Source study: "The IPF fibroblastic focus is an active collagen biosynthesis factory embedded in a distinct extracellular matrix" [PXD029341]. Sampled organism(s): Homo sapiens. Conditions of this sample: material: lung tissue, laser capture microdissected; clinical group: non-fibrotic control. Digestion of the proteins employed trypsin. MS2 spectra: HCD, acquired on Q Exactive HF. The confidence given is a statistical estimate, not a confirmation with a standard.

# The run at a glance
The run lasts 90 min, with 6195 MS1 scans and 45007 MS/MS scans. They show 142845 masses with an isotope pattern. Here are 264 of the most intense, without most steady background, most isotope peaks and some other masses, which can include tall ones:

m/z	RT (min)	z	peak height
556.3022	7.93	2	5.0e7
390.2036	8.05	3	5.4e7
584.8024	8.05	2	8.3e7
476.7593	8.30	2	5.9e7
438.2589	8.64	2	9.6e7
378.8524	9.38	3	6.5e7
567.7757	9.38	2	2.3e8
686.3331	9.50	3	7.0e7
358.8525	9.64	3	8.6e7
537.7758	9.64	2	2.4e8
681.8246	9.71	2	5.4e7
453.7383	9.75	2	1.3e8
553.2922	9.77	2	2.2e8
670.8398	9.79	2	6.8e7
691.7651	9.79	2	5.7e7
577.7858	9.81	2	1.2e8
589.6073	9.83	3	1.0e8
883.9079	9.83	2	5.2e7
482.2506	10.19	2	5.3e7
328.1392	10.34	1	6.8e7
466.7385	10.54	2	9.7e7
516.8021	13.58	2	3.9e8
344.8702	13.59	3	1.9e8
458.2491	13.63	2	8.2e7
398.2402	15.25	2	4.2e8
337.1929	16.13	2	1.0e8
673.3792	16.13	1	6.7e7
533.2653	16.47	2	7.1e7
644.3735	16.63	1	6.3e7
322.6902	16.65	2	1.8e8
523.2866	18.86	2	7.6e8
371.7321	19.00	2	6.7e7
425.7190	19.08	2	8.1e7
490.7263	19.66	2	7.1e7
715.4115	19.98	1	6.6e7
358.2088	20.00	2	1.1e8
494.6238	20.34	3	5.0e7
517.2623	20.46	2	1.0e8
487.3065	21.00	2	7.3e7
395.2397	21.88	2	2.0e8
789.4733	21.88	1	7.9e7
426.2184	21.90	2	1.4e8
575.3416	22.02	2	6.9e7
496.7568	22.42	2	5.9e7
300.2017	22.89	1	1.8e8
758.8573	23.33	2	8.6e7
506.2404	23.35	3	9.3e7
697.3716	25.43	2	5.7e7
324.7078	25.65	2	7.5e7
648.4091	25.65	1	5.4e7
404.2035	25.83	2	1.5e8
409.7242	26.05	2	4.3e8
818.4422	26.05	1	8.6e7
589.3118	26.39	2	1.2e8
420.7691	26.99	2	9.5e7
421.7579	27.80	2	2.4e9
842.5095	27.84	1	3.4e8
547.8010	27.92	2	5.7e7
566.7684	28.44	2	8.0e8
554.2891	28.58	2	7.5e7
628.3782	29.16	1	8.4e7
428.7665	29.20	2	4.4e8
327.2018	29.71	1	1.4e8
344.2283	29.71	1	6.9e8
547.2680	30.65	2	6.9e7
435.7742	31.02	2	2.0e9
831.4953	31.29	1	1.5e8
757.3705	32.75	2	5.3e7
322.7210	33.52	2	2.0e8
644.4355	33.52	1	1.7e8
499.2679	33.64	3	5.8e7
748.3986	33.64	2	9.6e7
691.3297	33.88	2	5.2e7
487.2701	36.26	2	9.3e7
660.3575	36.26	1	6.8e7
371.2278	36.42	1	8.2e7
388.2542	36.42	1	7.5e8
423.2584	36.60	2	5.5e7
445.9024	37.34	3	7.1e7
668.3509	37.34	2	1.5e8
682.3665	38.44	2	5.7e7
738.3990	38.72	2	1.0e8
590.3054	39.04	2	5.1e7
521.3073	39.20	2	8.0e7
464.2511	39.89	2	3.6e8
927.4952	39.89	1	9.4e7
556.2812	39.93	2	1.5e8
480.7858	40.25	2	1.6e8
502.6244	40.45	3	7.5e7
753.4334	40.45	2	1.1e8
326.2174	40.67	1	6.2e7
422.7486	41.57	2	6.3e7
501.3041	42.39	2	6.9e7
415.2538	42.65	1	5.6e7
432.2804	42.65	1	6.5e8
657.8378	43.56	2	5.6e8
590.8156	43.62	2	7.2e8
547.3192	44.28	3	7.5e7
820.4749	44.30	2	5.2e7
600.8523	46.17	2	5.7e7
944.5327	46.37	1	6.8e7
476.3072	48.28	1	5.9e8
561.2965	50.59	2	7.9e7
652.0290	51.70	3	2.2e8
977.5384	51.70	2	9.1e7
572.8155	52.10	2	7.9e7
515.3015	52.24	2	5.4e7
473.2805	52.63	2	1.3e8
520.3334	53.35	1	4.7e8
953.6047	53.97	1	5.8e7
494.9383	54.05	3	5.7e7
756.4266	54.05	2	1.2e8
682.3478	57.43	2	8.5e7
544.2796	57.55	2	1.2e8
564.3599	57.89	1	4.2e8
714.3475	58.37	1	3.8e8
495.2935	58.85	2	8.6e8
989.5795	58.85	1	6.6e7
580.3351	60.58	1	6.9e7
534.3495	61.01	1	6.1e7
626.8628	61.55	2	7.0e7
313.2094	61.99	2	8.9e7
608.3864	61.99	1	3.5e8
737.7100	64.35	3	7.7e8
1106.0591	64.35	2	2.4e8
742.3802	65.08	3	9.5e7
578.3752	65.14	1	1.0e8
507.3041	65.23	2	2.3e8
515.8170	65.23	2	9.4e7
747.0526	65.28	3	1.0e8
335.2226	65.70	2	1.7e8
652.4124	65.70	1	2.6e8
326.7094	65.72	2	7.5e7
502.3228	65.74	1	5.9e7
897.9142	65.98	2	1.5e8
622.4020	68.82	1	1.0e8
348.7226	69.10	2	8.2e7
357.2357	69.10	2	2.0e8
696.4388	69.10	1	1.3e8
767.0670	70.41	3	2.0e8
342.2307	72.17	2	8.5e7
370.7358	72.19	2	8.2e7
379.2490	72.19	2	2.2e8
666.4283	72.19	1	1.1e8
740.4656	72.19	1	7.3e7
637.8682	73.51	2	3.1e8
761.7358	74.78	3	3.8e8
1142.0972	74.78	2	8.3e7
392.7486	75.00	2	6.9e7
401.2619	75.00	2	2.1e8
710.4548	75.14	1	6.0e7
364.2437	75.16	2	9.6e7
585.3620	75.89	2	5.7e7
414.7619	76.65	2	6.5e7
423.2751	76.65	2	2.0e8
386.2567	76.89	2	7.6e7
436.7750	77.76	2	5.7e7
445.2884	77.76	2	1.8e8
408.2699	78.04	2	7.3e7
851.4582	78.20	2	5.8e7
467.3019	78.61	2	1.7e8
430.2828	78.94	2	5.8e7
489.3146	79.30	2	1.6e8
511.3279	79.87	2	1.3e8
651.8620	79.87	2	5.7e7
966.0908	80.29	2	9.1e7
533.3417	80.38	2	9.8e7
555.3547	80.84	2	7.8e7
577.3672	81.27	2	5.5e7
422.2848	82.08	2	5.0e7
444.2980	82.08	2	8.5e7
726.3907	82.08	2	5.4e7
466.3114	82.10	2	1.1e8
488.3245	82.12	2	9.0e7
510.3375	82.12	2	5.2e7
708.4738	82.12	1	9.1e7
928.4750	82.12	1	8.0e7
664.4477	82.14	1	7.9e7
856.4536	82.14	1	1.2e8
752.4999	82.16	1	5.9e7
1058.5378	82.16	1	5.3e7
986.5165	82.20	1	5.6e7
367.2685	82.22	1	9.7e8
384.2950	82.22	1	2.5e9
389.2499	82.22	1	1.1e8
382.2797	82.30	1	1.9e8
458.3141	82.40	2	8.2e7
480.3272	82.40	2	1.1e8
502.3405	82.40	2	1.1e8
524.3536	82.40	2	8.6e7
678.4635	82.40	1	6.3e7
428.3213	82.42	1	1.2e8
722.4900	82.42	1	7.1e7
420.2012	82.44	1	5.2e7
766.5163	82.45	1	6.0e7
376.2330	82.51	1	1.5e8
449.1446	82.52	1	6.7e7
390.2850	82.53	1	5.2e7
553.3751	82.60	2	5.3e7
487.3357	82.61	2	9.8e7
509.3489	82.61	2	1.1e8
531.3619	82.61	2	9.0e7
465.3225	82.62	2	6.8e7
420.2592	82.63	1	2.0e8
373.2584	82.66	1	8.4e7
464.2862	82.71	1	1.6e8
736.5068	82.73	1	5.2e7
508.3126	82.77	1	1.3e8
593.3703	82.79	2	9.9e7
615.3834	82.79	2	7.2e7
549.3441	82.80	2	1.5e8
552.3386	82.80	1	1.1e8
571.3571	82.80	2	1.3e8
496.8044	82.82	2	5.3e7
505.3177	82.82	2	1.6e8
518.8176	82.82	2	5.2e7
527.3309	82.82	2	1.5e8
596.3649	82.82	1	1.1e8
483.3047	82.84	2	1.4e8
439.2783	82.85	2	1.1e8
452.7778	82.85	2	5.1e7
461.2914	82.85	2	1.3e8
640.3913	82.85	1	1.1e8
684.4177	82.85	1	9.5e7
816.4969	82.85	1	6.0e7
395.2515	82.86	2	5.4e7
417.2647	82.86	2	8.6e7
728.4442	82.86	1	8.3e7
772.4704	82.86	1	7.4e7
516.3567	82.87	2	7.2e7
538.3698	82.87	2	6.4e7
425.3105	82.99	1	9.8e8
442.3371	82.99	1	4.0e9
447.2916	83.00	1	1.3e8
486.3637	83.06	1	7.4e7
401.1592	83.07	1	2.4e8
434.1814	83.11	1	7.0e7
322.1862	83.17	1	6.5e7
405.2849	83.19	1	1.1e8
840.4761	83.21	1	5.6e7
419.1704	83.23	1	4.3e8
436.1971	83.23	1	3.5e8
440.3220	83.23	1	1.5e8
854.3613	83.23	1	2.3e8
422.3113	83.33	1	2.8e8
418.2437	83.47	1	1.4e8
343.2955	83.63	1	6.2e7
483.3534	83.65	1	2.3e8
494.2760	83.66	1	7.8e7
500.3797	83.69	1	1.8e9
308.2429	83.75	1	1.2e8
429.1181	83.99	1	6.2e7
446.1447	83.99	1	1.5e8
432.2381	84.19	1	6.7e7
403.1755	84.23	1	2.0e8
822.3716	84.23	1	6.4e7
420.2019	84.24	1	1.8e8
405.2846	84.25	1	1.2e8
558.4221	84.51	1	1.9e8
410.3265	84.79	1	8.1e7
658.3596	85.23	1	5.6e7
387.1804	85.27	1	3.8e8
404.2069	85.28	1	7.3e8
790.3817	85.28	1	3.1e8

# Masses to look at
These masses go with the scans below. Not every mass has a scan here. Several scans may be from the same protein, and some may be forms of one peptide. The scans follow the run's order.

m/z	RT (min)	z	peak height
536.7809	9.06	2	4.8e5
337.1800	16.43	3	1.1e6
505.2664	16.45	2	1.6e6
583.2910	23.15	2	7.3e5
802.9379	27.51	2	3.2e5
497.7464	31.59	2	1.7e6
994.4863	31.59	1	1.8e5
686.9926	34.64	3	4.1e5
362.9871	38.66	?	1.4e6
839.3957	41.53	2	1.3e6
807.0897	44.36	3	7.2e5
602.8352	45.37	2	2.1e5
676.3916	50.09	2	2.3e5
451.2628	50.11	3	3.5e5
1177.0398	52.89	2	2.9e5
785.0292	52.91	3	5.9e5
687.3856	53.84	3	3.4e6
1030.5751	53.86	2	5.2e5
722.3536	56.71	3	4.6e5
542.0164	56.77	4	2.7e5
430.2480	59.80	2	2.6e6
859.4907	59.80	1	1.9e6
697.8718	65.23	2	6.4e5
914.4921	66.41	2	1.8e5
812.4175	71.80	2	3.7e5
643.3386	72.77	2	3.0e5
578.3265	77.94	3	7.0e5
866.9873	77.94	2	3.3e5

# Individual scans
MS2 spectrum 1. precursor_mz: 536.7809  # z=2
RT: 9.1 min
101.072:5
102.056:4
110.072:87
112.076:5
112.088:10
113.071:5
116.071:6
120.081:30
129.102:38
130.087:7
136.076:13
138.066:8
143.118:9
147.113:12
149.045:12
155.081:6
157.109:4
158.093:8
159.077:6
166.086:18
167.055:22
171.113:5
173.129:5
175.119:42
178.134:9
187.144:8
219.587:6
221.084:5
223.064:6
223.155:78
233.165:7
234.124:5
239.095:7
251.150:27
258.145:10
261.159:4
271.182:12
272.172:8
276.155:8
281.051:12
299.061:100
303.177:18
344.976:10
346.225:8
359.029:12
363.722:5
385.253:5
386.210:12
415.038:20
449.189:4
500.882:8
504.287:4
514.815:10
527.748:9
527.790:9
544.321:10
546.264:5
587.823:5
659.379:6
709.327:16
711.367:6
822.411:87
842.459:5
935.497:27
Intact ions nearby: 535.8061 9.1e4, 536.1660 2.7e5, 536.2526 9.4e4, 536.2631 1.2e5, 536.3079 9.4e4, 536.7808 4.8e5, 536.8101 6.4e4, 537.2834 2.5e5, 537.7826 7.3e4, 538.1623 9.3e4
Match: HILYNEQR 0.99
Labelled peaks: imm H (110.07) | y6 (822.41) | a2 (223.16) | y1 (175.12) | b2 (251.15) | y7 (935.50) | y2 (303.18) | y5 (709.33) | imm Y (136.08) | imm R-NH3 (112.09) | b3-H2O (346.23) | y1-NH3 (158.09) | imm Q (101.07) | y4 (546.26) | y1-H2O (157.11) | imm E (102.06)

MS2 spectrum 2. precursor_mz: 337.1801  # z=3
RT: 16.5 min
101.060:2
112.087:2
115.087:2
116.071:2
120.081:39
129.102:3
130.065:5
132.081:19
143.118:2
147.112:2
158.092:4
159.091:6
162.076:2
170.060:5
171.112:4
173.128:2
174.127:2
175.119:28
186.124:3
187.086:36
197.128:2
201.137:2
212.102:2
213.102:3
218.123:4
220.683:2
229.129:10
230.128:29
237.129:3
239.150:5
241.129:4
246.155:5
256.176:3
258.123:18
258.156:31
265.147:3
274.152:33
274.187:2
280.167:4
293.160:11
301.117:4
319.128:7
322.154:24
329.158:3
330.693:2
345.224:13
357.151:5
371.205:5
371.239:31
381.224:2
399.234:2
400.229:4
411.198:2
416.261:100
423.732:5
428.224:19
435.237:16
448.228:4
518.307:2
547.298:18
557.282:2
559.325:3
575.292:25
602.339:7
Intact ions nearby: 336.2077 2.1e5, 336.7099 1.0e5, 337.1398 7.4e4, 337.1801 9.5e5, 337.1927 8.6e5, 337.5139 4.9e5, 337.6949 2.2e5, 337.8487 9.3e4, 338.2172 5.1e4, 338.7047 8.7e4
Match: VRN[Deamidated]GFLM[Oxidation]R 0.98
Labelled peaks: b2-NH3(2+) (120.08) | y2-CH4SO (258.16) | y3-CH4SO (371.24) | y1 (175.12) | b5 (575.29) | y2 (322.15) | b4 (428.22) | a5 (547.30) | y3 (435.24) | b2-NH3 (239.15) | b3 (371.21) | y3(2+) (218.12) | a4 (400.23) | y1-NH3 (158.09) | b2 (256.18) | int RN[Deamidated]G (329.16) | y3-CH4SO(2+) (186.12) | imm R-NH3 (112.09) | b5-H2O (557.28) | b4-NH3 (411.20) | y4-CH4SO (518.31)

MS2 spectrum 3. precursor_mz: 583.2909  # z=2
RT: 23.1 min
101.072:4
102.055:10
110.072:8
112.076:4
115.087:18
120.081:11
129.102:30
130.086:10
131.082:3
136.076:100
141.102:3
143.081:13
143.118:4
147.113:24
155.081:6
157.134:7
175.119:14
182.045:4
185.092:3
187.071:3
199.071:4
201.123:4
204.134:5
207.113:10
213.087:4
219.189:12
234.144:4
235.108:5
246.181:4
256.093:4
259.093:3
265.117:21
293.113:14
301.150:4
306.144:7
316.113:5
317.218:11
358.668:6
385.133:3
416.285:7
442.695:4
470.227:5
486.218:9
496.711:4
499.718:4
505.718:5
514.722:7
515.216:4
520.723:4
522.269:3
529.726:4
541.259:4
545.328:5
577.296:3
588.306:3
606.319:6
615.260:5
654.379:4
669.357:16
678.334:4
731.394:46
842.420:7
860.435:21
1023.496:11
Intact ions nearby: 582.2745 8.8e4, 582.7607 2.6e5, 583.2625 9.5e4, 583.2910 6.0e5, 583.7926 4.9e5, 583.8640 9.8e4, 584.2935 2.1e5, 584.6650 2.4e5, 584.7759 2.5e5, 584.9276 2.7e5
Match: AAYEGEEVAVK 0.99
Labelled peaks: imm Y (136.08) | y7 (731.39) | y1-H2O (129.10) | y1 (147.11) | y8 (860.44) | int YE-CO (265.12) | a2 (115.09) | int YE (293.11) | b2 (143.08) | y9 (1023.50) | y3 (317.22) | y1-NH3 (130.09) | int AY-CO (207.11) | imm E (102.06) | y8-H2O (842.42) | b3 (306.14) | y4 (416.29) | y5 (545.33) | int AY (235.11) | int EGE (316.11) | y2 (246.18) | int EE (259.09) | int EG (187.07)

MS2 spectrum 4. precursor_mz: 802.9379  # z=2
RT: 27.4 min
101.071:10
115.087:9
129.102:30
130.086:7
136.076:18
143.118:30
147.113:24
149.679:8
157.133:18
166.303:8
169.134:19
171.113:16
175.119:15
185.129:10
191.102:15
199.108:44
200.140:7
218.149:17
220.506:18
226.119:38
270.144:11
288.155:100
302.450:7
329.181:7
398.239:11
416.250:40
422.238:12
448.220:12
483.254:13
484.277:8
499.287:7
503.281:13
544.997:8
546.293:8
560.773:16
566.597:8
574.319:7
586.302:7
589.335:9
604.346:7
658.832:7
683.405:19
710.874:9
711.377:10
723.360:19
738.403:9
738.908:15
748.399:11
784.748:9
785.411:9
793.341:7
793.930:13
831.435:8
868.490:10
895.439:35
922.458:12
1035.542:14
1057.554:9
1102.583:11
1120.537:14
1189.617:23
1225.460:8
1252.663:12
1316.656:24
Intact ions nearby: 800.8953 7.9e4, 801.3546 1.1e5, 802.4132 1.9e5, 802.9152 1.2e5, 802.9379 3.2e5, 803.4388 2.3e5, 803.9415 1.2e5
Match: AINEK[Methyl]LGQYASPTAK 0.85
Labelled peaks: y4 (416.25) | y1-H2O (129.10) | y1 (147.11) | b11 (1189.62) | b6 (683.41) | a2 (157.13) | imm Y (136.08) | y2 (218.15) | y10 (1035.54) | y5 (503.28) | parent-H2O(2+) (793.93) | y9 (922.46) | b10 (1102.58) | y4-H2O (398.24) | int PTA (270.14) | imm Q (101.07) | y13(2+) isotope (711.38) | b2 (185.13) | b8 (868.49) | y11(2+) (589.34) | y13(2+) (710.87) | y1-NH3 (130.09) | y6 (574.32) | y2-H2O (200.14) | b11-H2O(2+) (586.30) | int INEK[Methyl] (499.29)

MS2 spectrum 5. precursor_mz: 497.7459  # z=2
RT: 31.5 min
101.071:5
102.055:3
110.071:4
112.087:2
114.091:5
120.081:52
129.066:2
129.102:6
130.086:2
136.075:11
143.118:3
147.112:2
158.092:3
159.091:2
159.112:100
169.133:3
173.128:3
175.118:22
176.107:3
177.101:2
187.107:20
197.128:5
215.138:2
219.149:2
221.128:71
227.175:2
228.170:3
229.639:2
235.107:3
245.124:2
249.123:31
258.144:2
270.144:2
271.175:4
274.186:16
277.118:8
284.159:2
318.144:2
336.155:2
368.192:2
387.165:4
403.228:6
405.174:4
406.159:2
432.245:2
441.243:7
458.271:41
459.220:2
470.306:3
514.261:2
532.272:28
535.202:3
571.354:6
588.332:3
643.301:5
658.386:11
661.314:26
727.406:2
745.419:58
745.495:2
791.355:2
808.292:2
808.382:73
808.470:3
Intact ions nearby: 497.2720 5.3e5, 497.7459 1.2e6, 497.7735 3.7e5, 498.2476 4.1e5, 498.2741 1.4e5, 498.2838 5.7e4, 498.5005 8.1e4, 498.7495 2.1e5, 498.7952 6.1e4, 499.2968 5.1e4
Match: SVFEEEVR 0.99
Labelled peaks: a2 (159.11) | y6 (808.38) | imm F (120.08) | y4 (532.27) | y5 (661.31) | y1 (175.12) | b2 (187.11) | y2 (274.19) | int FE (277.12) | y3 (403.23) | y5-H2O (643.30) | y1-NH3 (158.09) | imm E (102.06) | int FEEE (535.20) | imm R-NH3 (112.09) | int FEE (406.16) | y4-H2O (514.26) | y6-NH3 (791.36)
Likely co-fragmented peptide: TFSSIPVSR (2+), giving b2 (249.12) | b3 (336.16) | y4 (458.27) | y5 (571.35) | y6 (658.39) | y7 (745.42)

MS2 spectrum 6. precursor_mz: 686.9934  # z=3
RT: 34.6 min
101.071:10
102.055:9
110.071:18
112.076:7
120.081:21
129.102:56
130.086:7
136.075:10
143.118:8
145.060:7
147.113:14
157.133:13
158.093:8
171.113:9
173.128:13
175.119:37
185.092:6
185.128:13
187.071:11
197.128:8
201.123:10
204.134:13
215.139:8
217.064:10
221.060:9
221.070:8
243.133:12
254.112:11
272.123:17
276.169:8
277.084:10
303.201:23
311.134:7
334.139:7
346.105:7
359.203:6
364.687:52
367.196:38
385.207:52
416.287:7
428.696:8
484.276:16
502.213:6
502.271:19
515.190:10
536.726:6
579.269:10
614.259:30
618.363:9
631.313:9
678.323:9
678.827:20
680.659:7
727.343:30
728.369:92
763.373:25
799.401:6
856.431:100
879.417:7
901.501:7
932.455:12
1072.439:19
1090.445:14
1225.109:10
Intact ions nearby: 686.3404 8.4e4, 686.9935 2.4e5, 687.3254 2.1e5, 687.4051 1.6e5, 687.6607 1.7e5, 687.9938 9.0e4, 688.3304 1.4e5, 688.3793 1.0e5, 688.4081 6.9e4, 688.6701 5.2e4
Match: HTEM[Oxidation]VLEM[Oxidation]SIGAPEAQQR 0.99
Labelled peaks: y8 (856.43) | y6 (728.37) | y6(2+) (364.69) | y1 (175.12) | b5 (614.26) | b6 (727.34) | b9-H2O (1072.44) | y4 (502.27) | imm H (110.07) | b9 (1090.45) | int SI-CO (173.13) | int LE (243.13) | b4 (515.19) | int EM[Oxidation] (277.08) | imm Q (101.07) | int SI (201.12) | y5 (631.31) | imm E (102.06) | int IG (171.11) | int IG-CO (143.12) | int LE-CO (215.14) | b7(2+) (428.70) | y1-NH3 (158.09) | b9-H2O(2+) (536.73) | b8(2+) (502.21) | y7 (799.40)

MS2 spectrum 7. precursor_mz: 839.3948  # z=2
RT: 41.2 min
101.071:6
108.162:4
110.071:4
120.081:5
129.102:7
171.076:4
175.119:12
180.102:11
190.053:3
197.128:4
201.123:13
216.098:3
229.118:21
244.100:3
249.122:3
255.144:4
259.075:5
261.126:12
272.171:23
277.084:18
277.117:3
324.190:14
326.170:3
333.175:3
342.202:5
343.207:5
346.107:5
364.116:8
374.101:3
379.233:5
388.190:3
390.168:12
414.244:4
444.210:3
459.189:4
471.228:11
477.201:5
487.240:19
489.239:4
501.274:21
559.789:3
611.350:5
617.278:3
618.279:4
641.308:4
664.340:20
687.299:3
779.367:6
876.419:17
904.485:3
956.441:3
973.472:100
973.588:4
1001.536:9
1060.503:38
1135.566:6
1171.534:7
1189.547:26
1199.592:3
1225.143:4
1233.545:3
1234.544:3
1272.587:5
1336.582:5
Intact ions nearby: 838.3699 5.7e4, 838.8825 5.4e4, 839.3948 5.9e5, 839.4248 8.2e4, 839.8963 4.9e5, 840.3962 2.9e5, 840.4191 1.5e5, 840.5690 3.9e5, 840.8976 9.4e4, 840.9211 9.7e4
Match: EVLM[Oxidation]ESPPDYSAAPR 0.99
Labelled peaks: y9 (973.47) | y10 (1060.50) | y11 (1189.55) | y2 (272.17) | b2 (229.12) | y5 (501.27) | y6 (664.34) | y9(2+) (487.24) | int M[Oxidation]E (277.08) | y8 (876.42) | b3-H2O (324.19) | a2 (201.12) | int LM[Oxidation] (261.13) | int LM[Oxidation]E (390.17) | y1 (175.12) | b4-H2O (471.23) | int M[Oxidation]ES (364.12) | y11-H2O (1171.53) | y7 (779.37) | y3 (343.21) | b3 (342.20) | y12-CH4SO (1272.59) | y12 (1336.58) | int LM[Oxidation]ES (477.20) | int M[Oxidation]E-H2O (259.08) | int M[Oxidation]ES-H2O (346.11) | y2-NH3 (255.14) | b4 (489.24) | b5 (618.28) | y4 (414.24) | b6-CH4SO (641.31) | b6-H2O (687.30) | y9-NH3 (956.44)

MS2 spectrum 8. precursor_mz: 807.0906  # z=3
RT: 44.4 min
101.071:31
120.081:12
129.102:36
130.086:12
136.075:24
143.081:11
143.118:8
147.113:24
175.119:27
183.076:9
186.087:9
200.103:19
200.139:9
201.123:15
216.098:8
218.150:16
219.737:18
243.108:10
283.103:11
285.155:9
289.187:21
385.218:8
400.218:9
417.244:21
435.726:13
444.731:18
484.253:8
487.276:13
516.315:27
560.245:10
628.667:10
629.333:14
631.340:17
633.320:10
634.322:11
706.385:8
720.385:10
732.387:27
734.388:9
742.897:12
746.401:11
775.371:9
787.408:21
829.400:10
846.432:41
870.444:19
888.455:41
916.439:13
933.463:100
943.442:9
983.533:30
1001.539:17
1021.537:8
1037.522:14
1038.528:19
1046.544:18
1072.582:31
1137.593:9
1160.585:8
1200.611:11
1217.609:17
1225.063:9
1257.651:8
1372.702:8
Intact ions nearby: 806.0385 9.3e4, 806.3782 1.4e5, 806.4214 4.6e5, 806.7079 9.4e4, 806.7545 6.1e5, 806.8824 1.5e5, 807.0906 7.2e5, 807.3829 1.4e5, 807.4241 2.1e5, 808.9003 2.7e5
Match: AAYNQVK[Methyl]TIAQGNLSNTDVQAAK 0.75
Labelled peaks: y9 (933.46) | y8 (846.43) | y1-H2O (129.10) | imm Q (101.07) | y7 (732.39) | y5 (516.32) | y1 (147.11) | imm Y (136.08) | y3 (289.19) | y4 (417.24) | int AQ (200.10) | y10 (1046.54) | y6 (631.34) | y12 (1217.61) | y2 (218.15) | y2-NH3 (201.12) | y9-NH3 (916.44) | y1-NH3 (130.09) | b2 (143.08) | int NQ (243.11) | y8-NH3 (829.40) | int GNL (285.16) | y4-NH3 (400.22) | int QG (186.09) | y2-H2O (200.14) | y11 (1160.59) | int NT (216.10)

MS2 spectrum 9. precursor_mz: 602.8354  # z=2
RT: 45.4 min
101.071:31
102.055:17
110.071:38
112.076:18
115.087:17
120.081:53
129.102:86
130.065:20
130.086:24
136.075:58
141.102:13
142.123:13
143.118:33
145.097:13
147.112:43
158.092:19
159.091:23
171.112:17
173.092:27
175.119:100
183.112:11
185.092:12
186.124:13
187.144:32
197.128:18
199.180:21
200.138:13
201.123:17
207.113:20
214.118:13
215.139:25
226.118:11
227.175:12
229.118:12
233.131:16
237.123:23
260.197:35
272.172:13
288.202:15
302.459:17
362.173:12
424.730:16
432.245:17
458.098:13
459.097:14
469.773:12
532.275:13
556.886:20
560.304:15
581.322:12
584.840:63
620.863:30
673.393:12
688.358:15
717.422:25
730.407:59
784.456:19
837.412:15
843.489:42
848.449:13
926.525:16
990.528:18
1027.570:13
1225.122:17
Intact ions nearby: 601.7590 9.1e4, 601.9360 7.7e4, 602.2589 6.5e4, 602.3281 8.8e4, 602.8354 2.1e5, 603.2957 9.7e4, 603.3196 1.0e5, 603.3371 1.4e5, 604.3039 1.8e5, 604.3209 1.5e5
Match: ITM[Oxidation]LGIQGDLK 0.99
Labelled peaks: y1-H2O (129.10) | y7 (730.41) | y1 (147.11) | y8 (843.49) | y2 (260.20) | a2 (187.14) | imm Q (101.07) | b2 (215.14) | y1-NH3 (130.09) | b2-H2O (197.13) | y9 (990.53) | y4 (432.25) | y9-CH4SO (926.53) | y5 (560.30) | b5 (532.28) | y10-CH4SO (1027.57) | y6 (673.39) | b3 (362.17)

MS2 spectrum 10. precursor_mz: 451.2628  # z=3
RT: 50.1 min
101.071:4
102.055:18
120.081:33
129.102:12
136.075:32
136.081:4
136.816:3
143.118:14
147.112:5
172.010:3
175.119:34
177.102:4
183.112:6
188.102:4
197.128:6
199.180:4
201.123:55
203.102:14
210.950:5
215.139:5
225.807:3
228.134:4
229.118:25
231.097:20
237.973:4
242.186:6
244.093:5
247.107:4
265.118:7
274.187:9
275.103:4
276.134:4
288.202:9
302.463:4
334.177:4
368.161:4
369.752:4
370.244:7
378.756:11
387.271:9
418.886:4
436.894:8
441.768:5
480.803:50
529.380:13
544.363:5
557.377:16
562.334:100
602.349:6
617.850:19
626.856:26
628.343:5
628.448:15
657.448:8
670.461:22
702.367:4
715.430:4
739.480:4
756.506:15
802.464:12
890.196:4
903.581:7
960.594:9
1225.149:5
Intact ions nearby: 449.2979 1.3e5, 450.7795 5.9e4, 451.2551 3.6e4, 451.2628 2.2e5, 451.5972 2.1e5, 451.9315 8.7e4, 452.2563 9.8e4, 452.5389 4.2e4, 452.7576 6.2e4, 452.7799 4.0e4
Match: VEYGFQVK[Methyl]VLR 0.90
Labelled peaks: y9(2+) (562.33) | a2 (201.12) | y8(2+) (480.80) | y1 (175.12) | imm F (120.08) | imm Y (136.08) | y10(2+) (626.86) | b2 (229.12) | y10-H2O(2+) (617.85) | imm E (102.06) | y6 (756.51) | y5 (628.45) | y4 (529.38) | y6(2+) (378.76) | y2 (288.20) | y8 (960.59) | y3 (387.27) | y3-NH3 (370.24) | y7 (903.58) | int VK[Methyl] (242.19) | int FQ (276.13) | int QV (228.13) | imm Q (101.07) | int YGF (368.16) | y6-NH3 (739.48)

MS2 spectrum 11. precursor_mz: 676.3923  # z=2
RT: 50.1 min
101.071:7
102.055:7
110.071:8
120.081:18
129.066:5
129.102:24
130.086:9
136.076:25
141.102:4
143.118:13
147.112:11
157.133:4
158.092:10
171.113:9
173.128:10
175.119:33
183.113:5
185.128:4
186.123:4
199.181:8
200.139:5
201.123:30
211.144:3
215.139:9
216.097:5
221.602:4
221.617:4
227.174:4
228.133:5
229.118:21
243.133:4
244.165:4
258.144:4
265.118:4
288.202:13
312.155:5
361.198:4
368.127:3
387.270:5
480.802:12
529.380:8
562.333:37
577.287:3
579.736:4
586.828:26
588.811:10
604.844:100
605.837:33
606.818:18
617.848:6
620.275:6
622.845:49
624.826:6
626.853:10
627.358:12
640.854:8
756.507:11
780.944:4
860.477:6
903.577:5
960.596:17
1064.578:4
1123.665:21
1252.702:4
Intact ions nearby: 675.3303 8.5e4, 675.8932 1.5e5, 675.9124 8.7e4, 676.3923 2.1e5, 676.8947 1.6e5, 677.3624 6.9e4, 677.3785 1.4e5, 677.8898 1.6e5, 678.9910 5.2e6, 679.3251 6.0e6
Same neutral mass as scan 10, in a different charge state and at about the same time. Recurring here: scan 10's y3, y4, y6, y7, y8, y8(2+), y9(2+) and y10(2+).
Match: VEYGFQVK[Methyl]VLR 0.90
Labelled peaks: y9(2+) (562.33) | y1 (175.12) | a2 (201.12) | imm Y (136.08) | b2 (229.12) | y9 (1123.67) | imm F (120.08) | y8 (960.60) | y2 (288.20) | y10(2+) isotope (627.36) | y8(2+) (480.80) | y6 (756.51) | y10(2+) (626.85) | y1-NH3 (158.09) | y4 (529.38) | imm E (102.06) | imm Q (101.07) | y10-H2O(2+) (617.85) | y7 (903.58) | y3 (387.27) | y10 (1252.70) | b9 (1064.58)

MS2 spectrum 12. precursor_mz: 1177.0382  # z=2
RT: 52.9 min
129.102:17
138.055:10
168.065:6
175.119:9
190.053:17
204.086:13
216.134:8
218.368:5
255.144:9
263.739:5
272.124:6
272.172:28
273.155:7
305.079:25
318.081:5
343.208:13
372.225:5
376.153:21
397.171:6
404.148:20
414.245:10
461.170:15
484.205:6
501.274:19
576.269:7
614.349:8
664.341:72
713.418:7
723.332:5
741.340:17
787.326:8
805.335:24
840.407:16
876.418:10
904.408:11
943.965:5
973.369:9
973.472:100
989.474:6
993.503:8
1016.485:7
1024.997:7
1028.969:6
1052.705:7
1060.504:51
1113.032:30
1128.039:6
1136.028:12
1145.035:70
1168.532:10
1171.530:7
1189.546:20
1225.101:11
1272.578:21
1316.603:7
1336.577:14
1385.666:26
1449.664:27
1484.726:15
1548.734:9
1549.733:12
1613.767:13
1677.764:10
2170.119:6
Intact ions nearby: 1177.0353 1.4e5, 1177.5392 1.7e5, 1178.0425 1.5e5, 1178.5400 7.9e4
Compared with scan 7, the neutral mass is about 675.29 Da heavier. The peaks in common include that scan's y4, y5, y6, y8, y9, y10, y11 and y12. Moved by the same mass: scan 7's b2 to 904.41 (b8 here).
Match: [Acetyl]-M[Oxidation]DVGSKEVLM[Oxidation]ESPPDYSAAPR 0.99
Labelled peaks: y9 (973.47) | y6 (664.34) | parent-CH4SO(2+) (1145.04) | y10 (1060.50) | y2 (272.17) | y13 (1449.66) | y13-CH4SO (1385.67) | b2 (305.08) | b7 (805.34) | y12-CH4SO (1272.58) | a3 (376.15) | y11 (1189.55) | b3 (404.15) | y5 (501.27) | b7-CH4SO (741.34) | b1 (190.05) | b8-CH4SO (840.41) | y14-CH4SO (1484.73) | b4 (461.17) | y12 (1336.58) | y15-CH4SO (1613.77) | y3 (343.21) | y14 isotope (1549.73) | b8 (904.41) | y15 (1677.76) | y8 (876.42) | y4 (414.25) | parent-NH3(2+) (1168.53) | y1 (175.12) | y14 (1548.73) | y2-NH3 (255.14) | int SK (216.13) | b7-H2O (787.33) | b12-CH4SO (1316.60) | y19(2+) (1025.00) | y11-H2O (1171.53) | y19-NH3(2+) (1016.49) | int GSK (273.16) | b5-CH4SO (484.21) | int DVG (272.12) | b4-CH4SO (397.17) | int VGSK (372.23)

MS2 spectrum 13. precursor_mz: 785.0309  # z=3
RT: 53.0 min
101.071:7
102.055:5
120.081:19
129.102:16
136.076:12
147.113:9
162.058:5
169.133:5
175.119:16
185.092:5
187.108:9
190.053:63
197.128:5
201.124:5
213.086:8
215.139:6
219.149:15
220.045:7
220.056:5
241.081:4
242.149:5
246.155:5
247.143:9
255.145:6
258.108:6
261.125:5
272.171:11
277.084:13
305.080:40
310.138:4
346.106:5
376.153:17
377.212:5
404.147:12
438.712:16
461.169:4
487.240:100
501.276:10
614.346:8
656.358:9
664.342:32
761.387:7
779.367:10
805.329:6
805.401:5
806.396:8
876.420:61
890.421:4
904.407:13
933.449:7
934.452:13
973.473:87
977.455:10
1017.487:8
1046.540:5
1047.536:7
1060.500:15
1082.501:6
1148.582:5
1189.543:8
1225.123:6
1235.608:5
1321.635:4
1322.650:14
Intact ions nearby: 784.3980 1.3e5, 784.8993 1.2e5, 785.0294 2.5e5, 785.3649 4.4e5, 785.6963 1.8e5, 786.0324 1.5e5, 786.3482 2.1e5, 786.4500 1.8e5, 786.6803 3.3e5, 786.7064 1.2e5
The same neutral mass as scan 12, at another charge and at about the same time. Shared peaks include that scan's y1, y2, y5, y6, y8, y9, y10 and y11.
Match: [Acetyl]-M[Oxidation]DVGSKEVLM[Oxidation]ESPPDYSAAPR 0.99
Labelled peaks: y9(2+) (487.24) | y9 (973.47) | b1 (190.05) | y8 (876.42) | b2 (305.08) | y6 (664.34) | a3 (376.15) | y8(2+) (438.71) | y1 (175.12) | y10 (1060.50) | a2 (277.08) | b8 (904.41) | b3 (404.15) | imm Y (136.08) | y2 (272.17) | y5 (501.28) | y7 (779.37) | b9 (1017.49) | y11 (1189.54) | int PD (213.09) | y2-NH3 (255.15) | imm E (102.06) | a1 (162.06) | int LM[Oxidation] (261.13) | int SP (185.09) | int PPD (310.14) | b2-CH4SO (241.08) | b4 (461.17)

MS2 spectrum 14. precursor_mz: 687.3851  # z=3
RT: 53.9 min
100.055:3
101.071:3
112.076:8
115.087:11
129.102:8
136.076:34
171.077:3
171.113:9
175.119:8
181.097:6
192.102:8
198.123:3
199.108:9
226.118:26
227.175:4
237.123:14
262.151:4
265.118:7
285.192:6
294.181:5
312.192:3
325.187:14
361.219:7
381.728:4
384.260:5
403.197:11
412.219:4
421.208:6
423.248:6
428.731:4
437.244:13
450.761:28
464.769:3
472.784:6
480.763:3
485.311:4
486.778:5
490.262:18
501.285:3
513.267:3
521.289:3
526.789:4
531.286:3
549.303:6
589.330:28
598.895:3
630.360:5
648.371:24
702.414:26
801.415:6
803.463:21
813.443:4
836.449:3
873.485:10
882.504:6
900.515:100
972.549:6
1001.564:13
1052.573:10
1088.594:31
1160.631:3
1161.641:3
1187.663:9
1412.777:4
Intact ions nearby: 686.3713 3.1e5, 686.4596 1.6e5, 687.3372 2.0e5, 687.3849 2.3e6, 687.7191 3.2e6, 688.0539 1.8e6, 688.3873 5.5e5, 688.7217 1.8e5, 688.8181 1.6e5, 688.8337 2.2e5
Match: YTRKVPQVSTPTLVEVSR 0.90
Labelled peaks: y8 (900.52) | imm Y (136.08) | y10 (1088.59) | y5 (589.33) | y8(2+) (450.76) | int PQ (226.12) | y6 (702.41) | y7 (803.46) | y4 (490.26) | int VPQ (325.19) | a2 (237.12) | y9 (1001.56) | int TP (199.11) | y11 (1187.66) | int TP-CO (171.11) | y1 (175.12) | y3 (361.22) | b2 (265.12) | y8-H2O (882.50) | int TP-H2O (181.10) | int PTL-H2O (294.18) | y13 (1412.78) | int PQVS (412.22) | y2 (262.15) | b10 isotope (1161.64) | b10 (1160.63) | y9(2+) (501.29) | imm Q (101.07) | int PTL (312.19) | int PQ-CO (198.12) | int PQVST (513.27)

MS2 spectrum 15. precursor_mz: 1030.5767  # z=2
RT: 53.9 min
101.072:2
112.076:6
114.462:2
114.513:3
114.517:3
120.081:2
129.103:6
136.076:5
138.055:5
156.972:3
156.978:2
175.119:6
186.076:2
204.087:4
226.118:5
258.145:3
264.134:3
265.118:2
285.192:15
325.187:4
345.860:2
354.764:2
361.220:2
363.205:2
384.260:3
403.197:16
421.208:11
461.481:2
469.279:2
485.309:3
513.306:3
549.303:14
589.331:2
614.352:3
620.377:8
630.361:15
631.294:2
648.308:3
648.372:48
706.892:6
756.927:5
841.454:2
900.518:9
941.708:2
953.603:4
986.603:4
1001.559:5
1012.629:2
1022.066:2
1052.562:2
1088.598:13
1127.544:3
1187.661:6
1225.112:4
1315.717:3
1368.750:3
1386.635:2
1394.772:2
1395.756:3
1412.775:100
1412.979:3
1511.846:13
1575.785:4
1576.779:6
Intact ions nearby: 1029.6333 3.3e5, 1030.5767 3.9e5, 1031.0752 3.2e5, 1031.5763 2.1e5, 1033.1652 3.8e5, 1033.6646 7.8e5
Same neutral mass as scan 14, at another charge and at about the same time. Recurring here: that scan's y1, y3, y5, y8, y9, y10, y11 and y13.
Match: YTRKVPQVSTPTLVEVSR 0.99
Labelled peaks: y13 (1412.78) | y14 (1511.85) | y10 (1088.60) | y8 (900.52) | y1 (175.12) | y11 (1187.66) | y13(2+) (706.89) | imm Y (136.08) | y9 (1001.56) | int PQ (226.12) | int VPQ (325.19) | y12 (1315.72) | y13-NH3 (1395.76) | y3 (361.22) | y5 (589.33) | b2 (265.12) | parent-NH3(2+) (1022.07) | y13-H2O (1394.77) | imm Q (101.07)

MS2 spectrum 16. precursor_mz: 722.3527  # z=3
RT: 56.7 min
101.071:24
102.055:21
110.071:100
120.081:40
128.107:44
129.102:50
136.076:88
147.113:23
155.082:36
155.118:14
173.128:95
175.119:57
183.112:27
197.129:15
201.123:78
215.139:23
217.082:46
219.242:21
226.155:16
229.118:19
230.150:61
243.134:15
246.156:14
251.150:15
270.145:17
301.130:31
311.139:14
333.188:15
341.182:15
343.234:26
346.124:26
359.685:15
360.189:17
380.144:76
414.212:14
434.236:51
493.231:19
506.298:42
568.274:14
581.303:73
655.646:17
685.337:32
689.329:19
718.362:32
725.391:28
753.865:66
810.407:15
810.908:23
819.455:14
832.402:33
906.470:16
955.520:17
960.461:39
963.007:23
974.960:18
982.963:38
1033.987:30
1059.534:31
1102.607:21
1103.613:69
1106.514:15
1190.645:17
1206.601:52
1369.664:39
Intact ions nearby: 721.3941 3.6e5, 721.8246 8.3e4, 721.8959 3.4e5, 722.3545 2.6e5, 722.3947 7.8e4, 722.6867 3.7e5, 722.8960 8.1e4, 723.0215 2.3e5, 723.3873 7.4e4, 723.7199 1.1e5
Match: VTSEELHYFVQNHFTSAR 0.99
Labelled peaks: imm H (110.07) | a2 (173.13) | imm Y (136.08) | b2 (201.12) | y5 (581.30) | y12(2+) (753.87) | y1 (175.12) | y10 (1206.60) | y4 (434.24) | int SE (217.08) | imm F (120.08) | y8 (960.46) | y11 (1369.66) | y16(2+) (982.96) | y7 (832.40) | y11(2+) (685.34) | y6 (718.36) | y9 (1059.53) | int HY (301.13) | b2-H2O (183.11) | int SEE (346.12) | imm Q (101.07) | int EL-CO (215.14) | y13(2+) isotope (810.91) | imm E (102.06) | y17(3+) (689.33) | y16(3+) (655.65) | b3-H2O (270.15) | int LH (251.15) | y6(2+) (359.69) | b9 (1106.51) | int EL (243.13) | y13(2+) (810.41) | y3 (333.19) | y2 (246.16) | int YF (311.14) | int LHY (414.21)

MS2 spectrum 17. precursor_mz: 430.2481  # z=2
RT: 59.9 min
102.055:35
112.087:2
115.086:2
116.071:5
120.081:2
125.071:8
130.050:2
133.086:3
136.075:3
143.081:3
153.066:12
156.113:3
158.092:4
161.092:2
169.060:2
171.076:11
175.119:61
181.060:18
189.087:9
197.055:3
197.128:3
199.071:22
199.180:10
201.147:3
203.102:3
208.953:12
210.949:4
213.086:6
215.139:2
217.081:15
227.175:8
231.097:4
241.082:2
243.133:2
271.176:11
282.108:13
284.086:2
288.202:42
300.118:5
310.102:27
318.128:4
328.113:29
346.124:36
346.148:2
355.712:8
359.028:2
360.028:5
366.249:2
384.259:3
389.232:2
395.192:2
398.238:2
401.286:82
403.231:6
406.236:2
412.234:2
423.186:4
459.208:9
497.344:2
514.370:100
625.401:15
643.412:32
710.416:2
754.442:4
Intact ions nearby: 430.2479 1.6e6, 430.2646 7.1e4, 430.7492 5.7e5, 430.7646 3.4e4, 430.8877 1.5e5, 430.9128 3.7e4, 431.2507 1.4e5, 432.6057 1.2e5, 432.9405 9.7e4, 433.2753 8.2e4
Match: TDEILIR 0.99
Labelled peaks: y4 (514.37) | y3 (401.29) | y1 (175.12) | y2 (288.20) | b3 (346.12) | imm E (102.06) | y5 (643.41) | b3-H2O (328.11) | b2-H2O (199.07) | y5-H2O (625.40) | b2 (217.08) | y2-NH3 (271.18) | int IL-CO (199.18) | a2 (189.09) | b4 (459.21) | int IL (227.18) | a3 (318.13) | y1-NH3 (158.09) | y3-NH3 (384.26) | y4-NH3 (497.34) | imm R-NH3 (112.09) | int EI (243.13) | int EI-CO (215.14)

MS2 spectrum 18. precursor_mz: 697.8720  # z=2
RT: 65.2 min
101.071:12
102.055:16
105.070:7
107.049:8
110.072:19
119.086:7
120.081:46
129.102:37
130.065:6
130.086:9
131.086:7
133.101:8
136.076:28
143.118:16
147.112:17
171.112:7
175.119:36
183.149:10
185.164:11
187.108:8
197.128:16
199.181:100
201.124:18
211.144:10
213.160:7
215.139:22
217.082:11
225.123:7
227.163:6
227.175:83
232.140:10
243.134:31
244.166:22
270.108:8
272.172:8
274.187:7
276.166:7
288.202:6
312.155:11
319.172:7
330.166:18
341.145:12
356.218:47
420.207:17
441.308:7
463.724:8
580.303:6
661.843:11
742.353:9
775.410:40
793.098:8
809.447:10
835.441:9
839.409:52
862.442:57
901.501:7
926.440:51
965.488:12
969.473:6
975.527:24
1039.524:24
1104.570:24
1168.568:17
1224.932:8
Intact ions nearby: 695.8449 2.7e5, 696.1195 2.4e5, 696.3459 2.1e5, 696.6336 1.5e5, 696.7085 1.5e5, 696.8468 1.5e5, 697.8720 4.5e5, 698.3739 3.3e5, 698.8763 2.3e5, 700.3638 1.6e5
Match: LLEISPYM[Oxidation]LSGR 0.99
Labelled peaks: a2 (199.18) | b2 (227.18) | y8-CH4SO (862.44) | y7 (839.41) | y8 (926.44) | b3 (356.22) | y7-CH4SO (775.41) | y1 (175.12) | int LE (243.13) | imm Y (136.08) | y9 (1039.52) | y10-CH4SO (1104.57) | y9-CH4SO (975.53) | int LE-CO (215.14) | int IS (201.12) | int EIS (330.17) | y7(2+) (420.21) | y10 (1168.57) | imm E (102.06) | int EIS-H2O (312.16) | y2 (232.14) | y6 (742.35) | y8(2+) (463.72) | int LE-H2O (225.12) | y3 (319.17)

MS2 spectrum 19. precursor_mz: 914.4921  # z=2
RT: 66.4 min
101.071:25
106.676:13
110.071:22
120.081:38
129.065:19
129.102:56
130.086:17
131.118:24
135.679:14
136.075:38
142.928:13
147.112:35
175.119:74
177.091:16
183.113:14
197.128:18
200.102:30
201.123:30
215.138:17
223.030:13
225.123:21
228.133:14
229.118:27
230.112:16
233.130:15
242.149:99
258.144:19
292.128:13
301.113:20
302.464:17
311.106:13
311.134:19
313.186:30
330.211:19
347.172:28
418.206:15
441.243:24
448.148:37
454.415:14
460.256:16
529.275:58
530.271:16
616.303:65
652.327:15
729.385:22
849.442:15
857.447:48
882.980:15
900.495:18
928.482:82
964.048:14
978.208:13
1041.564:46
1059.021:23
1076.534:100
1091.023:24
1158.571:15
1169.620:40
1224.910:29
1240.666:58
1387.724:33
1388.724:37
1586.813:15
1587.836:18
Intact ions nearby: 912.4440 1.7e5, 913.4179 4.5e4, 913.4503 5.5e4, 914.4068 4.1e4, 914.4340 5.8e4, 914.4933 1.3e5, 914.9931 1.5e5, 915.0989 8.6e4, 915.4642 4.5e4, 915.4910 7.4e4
Match: IQAQFAQLAQLSPQER 0.99
Labelled peaks: b2 (242.15) | y8 (928.48) | y1 (175.12) | y5 (616.30) | y4 (529.28) | y11 (1240.67) | y7 (857.45) | y9 (1041.56) | y10 (1169.62) | imm F (120.08) | y12 isotope (1388.72) | y12 (1387.72) | int QA (200.10) | b3 (313.19) | int LS (201.12) | int AQF (347.17) | imm Q (101.07) | b4 (441.24) | y6 (729.39) | b2-NH3 (225.12) | b8 (900.50) | int FAQL (460.26) | y14 (1586.81) | int AQFA (418.21) | y15-NH3(2+) (849.44) | int LS-H2O (183.11)

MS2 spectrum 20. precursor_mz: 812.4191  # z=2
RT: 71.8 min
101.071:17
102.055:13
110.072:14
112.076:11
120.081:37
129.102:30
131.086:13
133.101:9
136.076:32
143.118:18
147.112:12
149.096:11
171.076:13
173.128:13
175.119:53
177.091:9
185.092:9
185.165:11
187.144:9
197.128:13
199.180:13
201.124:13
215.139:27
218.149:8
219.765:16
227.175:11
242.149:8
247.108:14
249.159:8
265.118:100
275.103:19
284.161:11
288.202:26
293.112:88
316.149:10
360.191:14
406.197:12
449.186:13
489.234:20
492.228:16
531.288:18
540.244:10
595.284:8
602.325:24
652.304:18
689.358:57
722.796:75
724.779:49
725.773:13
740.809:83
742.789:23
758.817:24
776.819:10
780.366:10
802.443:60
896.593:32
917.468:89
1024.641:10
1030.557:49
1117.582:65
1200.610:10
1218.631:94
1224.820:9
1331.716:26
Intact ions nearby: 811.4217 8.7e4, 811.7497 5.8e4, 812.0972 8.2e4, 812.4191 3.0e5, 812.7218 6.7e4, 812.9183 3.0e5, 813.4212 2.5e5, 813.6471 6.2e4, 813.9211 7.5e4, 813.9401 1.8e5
Match: EYITSLDLSANELR 0.99
Labelled peaks: a2 (265.12) | y11 (1218.63) | y8 (917.47) | b2 (293.11) | y10 (1117.58) | y7 (802.44) | y6 (689.36) | y1 (175.12) | y9 (1030.56) | imm Y (136.08) | int IT (215.14) | y2 (288.20) | y12 (1331.72) | y5 (602.33) | b4-H2O (489.23) | b2-H2O (275.10) | y4 (531.29) | a1 (102.06) | int SL-CO (173.13) | int SL (201.12) | int IT-H2O (197.13) | b3 (406.20) | int SLD (316.15) | y11-H2O (1200.61) | int IT-CO (187.14)

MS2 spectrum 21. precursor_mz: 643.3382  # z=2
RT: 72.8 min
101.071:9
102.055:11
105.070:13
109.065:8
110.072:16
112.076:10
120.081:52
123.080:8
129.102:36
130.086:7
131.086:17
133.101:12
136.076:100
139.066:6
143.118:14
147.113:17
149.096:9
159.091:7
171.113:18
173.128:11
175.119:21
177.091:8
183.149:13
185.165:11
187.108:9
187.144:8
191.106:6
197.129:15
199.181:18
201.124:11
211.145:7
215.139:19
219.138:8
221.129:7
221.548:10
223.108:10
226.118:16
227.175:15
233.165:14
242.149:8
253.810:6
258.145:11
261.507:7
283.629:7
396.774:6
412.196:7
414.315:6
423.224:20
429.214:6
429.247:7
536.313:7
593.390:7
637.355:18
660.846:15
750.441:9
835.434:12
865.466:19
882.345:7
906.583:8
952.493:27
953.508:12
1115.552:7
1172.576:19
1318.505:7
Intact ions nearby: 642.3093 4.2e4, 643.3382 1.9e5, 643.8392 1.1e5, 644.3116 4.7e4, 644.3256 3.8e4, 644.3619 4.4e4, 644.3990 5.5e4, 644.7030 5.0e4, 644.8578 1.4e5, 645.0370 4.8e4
Match: LGYSDITIFEK 0.99
Labelled peaks: imm Y (136.08) | imm F (120.08) | y1-H2O (129.10) | y8 (952.49) | y3 (423.22) | y7 (865.47) | y10 (1172.58) | b2 (171.11) | y5 (637.36) | y1 (147.11) | a2 (143.12) | y2-H2O (258.15) | imm E (102.06) | y6 (750.44) | y9 (1115.55) | y1-NH3 (130.09) | y4 (536.31)

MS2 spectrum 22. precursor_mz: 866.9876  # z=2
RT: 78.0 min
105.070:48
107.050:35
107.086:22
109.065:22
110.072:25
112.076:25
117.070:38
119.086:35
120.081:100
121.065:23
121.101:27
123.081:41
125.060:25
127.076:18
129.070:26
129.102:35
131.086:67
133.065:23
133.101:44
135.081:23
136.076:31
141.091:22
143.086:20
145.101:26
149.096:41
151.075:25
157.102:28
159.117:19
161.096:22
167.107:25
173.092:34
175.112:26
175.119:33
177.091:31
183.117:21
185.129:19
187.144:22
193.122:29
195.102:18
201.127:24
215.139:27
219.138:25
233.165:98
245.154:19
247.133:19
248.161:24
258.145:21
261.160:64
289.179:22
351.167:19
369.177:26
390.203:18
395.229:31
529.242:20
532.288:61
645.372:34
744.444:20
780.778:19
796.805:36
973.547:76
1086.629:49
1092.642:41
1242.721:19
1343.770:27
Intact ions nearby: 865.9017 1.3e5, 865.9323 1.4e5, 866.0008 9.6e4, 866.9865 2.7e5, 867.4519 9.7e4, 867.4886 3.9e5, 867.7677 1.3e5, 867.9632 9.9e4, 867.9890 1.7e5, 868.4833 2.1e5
Match: LFETK[Formyl]ITQVLHFTK 0.90
Labelled peaks: imm F (120.08) | a2 (233.17) | y8 (973.55) | b2 (261.16) | y4 (532.29) | y9 (1086.63) | y1-H2O (129.10) | y5 (645.37) | y3 (395.23) | y11 (1343.77) | imm H (110.07) | y2 (248.16) | y6 (744.44) | y10 (1242.72) | b3 (390.20)

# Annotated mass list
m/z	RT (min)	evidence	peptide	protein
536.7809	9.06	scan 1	HILYNEQR	STAT5A (or a close relative)
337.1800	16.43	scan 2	VRN[Deamidated]GFLM[Oxidation]R	COL6A3
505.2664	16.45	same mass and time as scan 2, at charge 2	VRN[Deamidated]GFLM[Oxidation]R	COL6A3
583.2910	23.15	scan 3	AAYEGEEVAVK	LRRK2
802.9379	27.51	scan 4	AINEK[Methyl]LGQYASPTAK	C4B (or a close relative)
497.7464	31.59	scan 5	SVFEEEVR	LMNB2
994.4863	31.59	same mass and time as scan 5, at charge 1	SVFEEEVR	LMNB2
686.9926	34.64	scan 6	HTEM[Oxidation]VLEM[Oxidation]SIGAPEAQQR	SFTPC
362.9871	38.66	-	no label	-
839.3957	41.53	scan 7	EVLM[Oxidation]ESPPDYSAAPR	SFTPC
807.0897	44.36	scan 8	AAYNQVK[Methyl]TIAQGNLSNTDVQAAK (uncertain)	UQCRC2, if the peptide is right
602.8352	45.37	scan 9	ITM[Oxidation]LGIQGDLK	FUCA1
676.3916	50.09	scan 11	VEYGFQVK[Methyl]VLR	C4B (or a close relative)
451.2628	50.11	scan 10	VEYGFQVK[Methyl]VLR	C4B (or a close relative)
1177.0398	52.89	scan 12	[Acetyl]-M[Oxidation]DVGSKEVLM[Oxidation]ESPPDYSAAPR	SFTPC
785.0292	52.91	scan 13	[Acetyl]-M[Oxidation]DVGSKEVLM[Oxidation]ESPPDYSAAPR	SFTPC
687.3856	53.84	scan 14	YTRKVPQVSTPTLVEVSR	ALB of Bos taurus, a contaminant
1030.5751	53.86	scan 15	YTRKVPQVSTPTLVEVSR	ALB of Bos taurus, a contaminant
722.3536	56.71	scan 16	VTSEELHYFVQNHFTSAR	UQCRC2
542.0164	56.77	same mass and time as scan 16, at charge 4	VTSEELHYFVQNHFTSAR	UQCRC2
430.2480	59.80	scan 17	TDEILIR	GCDH
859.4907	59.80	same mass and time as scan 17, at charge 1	TDEILIR	GCDH
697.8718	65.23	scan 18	LLEISPYM[Oxidation]LSGR	LRRK2
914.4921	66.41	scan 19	IQAQFAQLAQLSPQER	STAT5A
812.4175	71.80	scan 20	EYITSLDLSANELR	LRRK2
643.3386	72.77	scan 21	LGYSDITIFEK	DPYD
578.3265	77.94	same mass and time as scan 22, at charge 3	LFETK[Formyl]ITQVLHFTK	C4B (or a close relative)
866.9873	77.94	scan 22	LFETK[Formyl]ITQVLHFTK	C4B (or a close relative)

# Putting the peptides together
- Scans 1 and 19: 2 peptides of Signal transducer and activator of transcription 5A (STAT5A, P42229). These scans cover residues 111-118 and 182-197 of its 794 residues. 1 of the peptides could also come from a close relative.
- Scans 3, 18 and 20: 3 peptides of Leucine-rich repeat serine/threonine-protein kinase 2 (LRRK2, Q5S007). These scans cover residues 982-995, 1712-1723 and 1896-1906 of its 2527 residues.
- Scans 4, 10, 11 and 22: 3 peptides of Complement C4-B (C4B, P0C0L5). These scans cover residues 686-700, 1623-1633 and 1642-1655 of its 1744 residues. Each could also come from a close relative.
- Scans 6, 7, 12 and 13: 3 peptides of Surfactant protein C (SFTPC, P11686). These scans cover residues 1-21 and 64-81 of its 197 residues.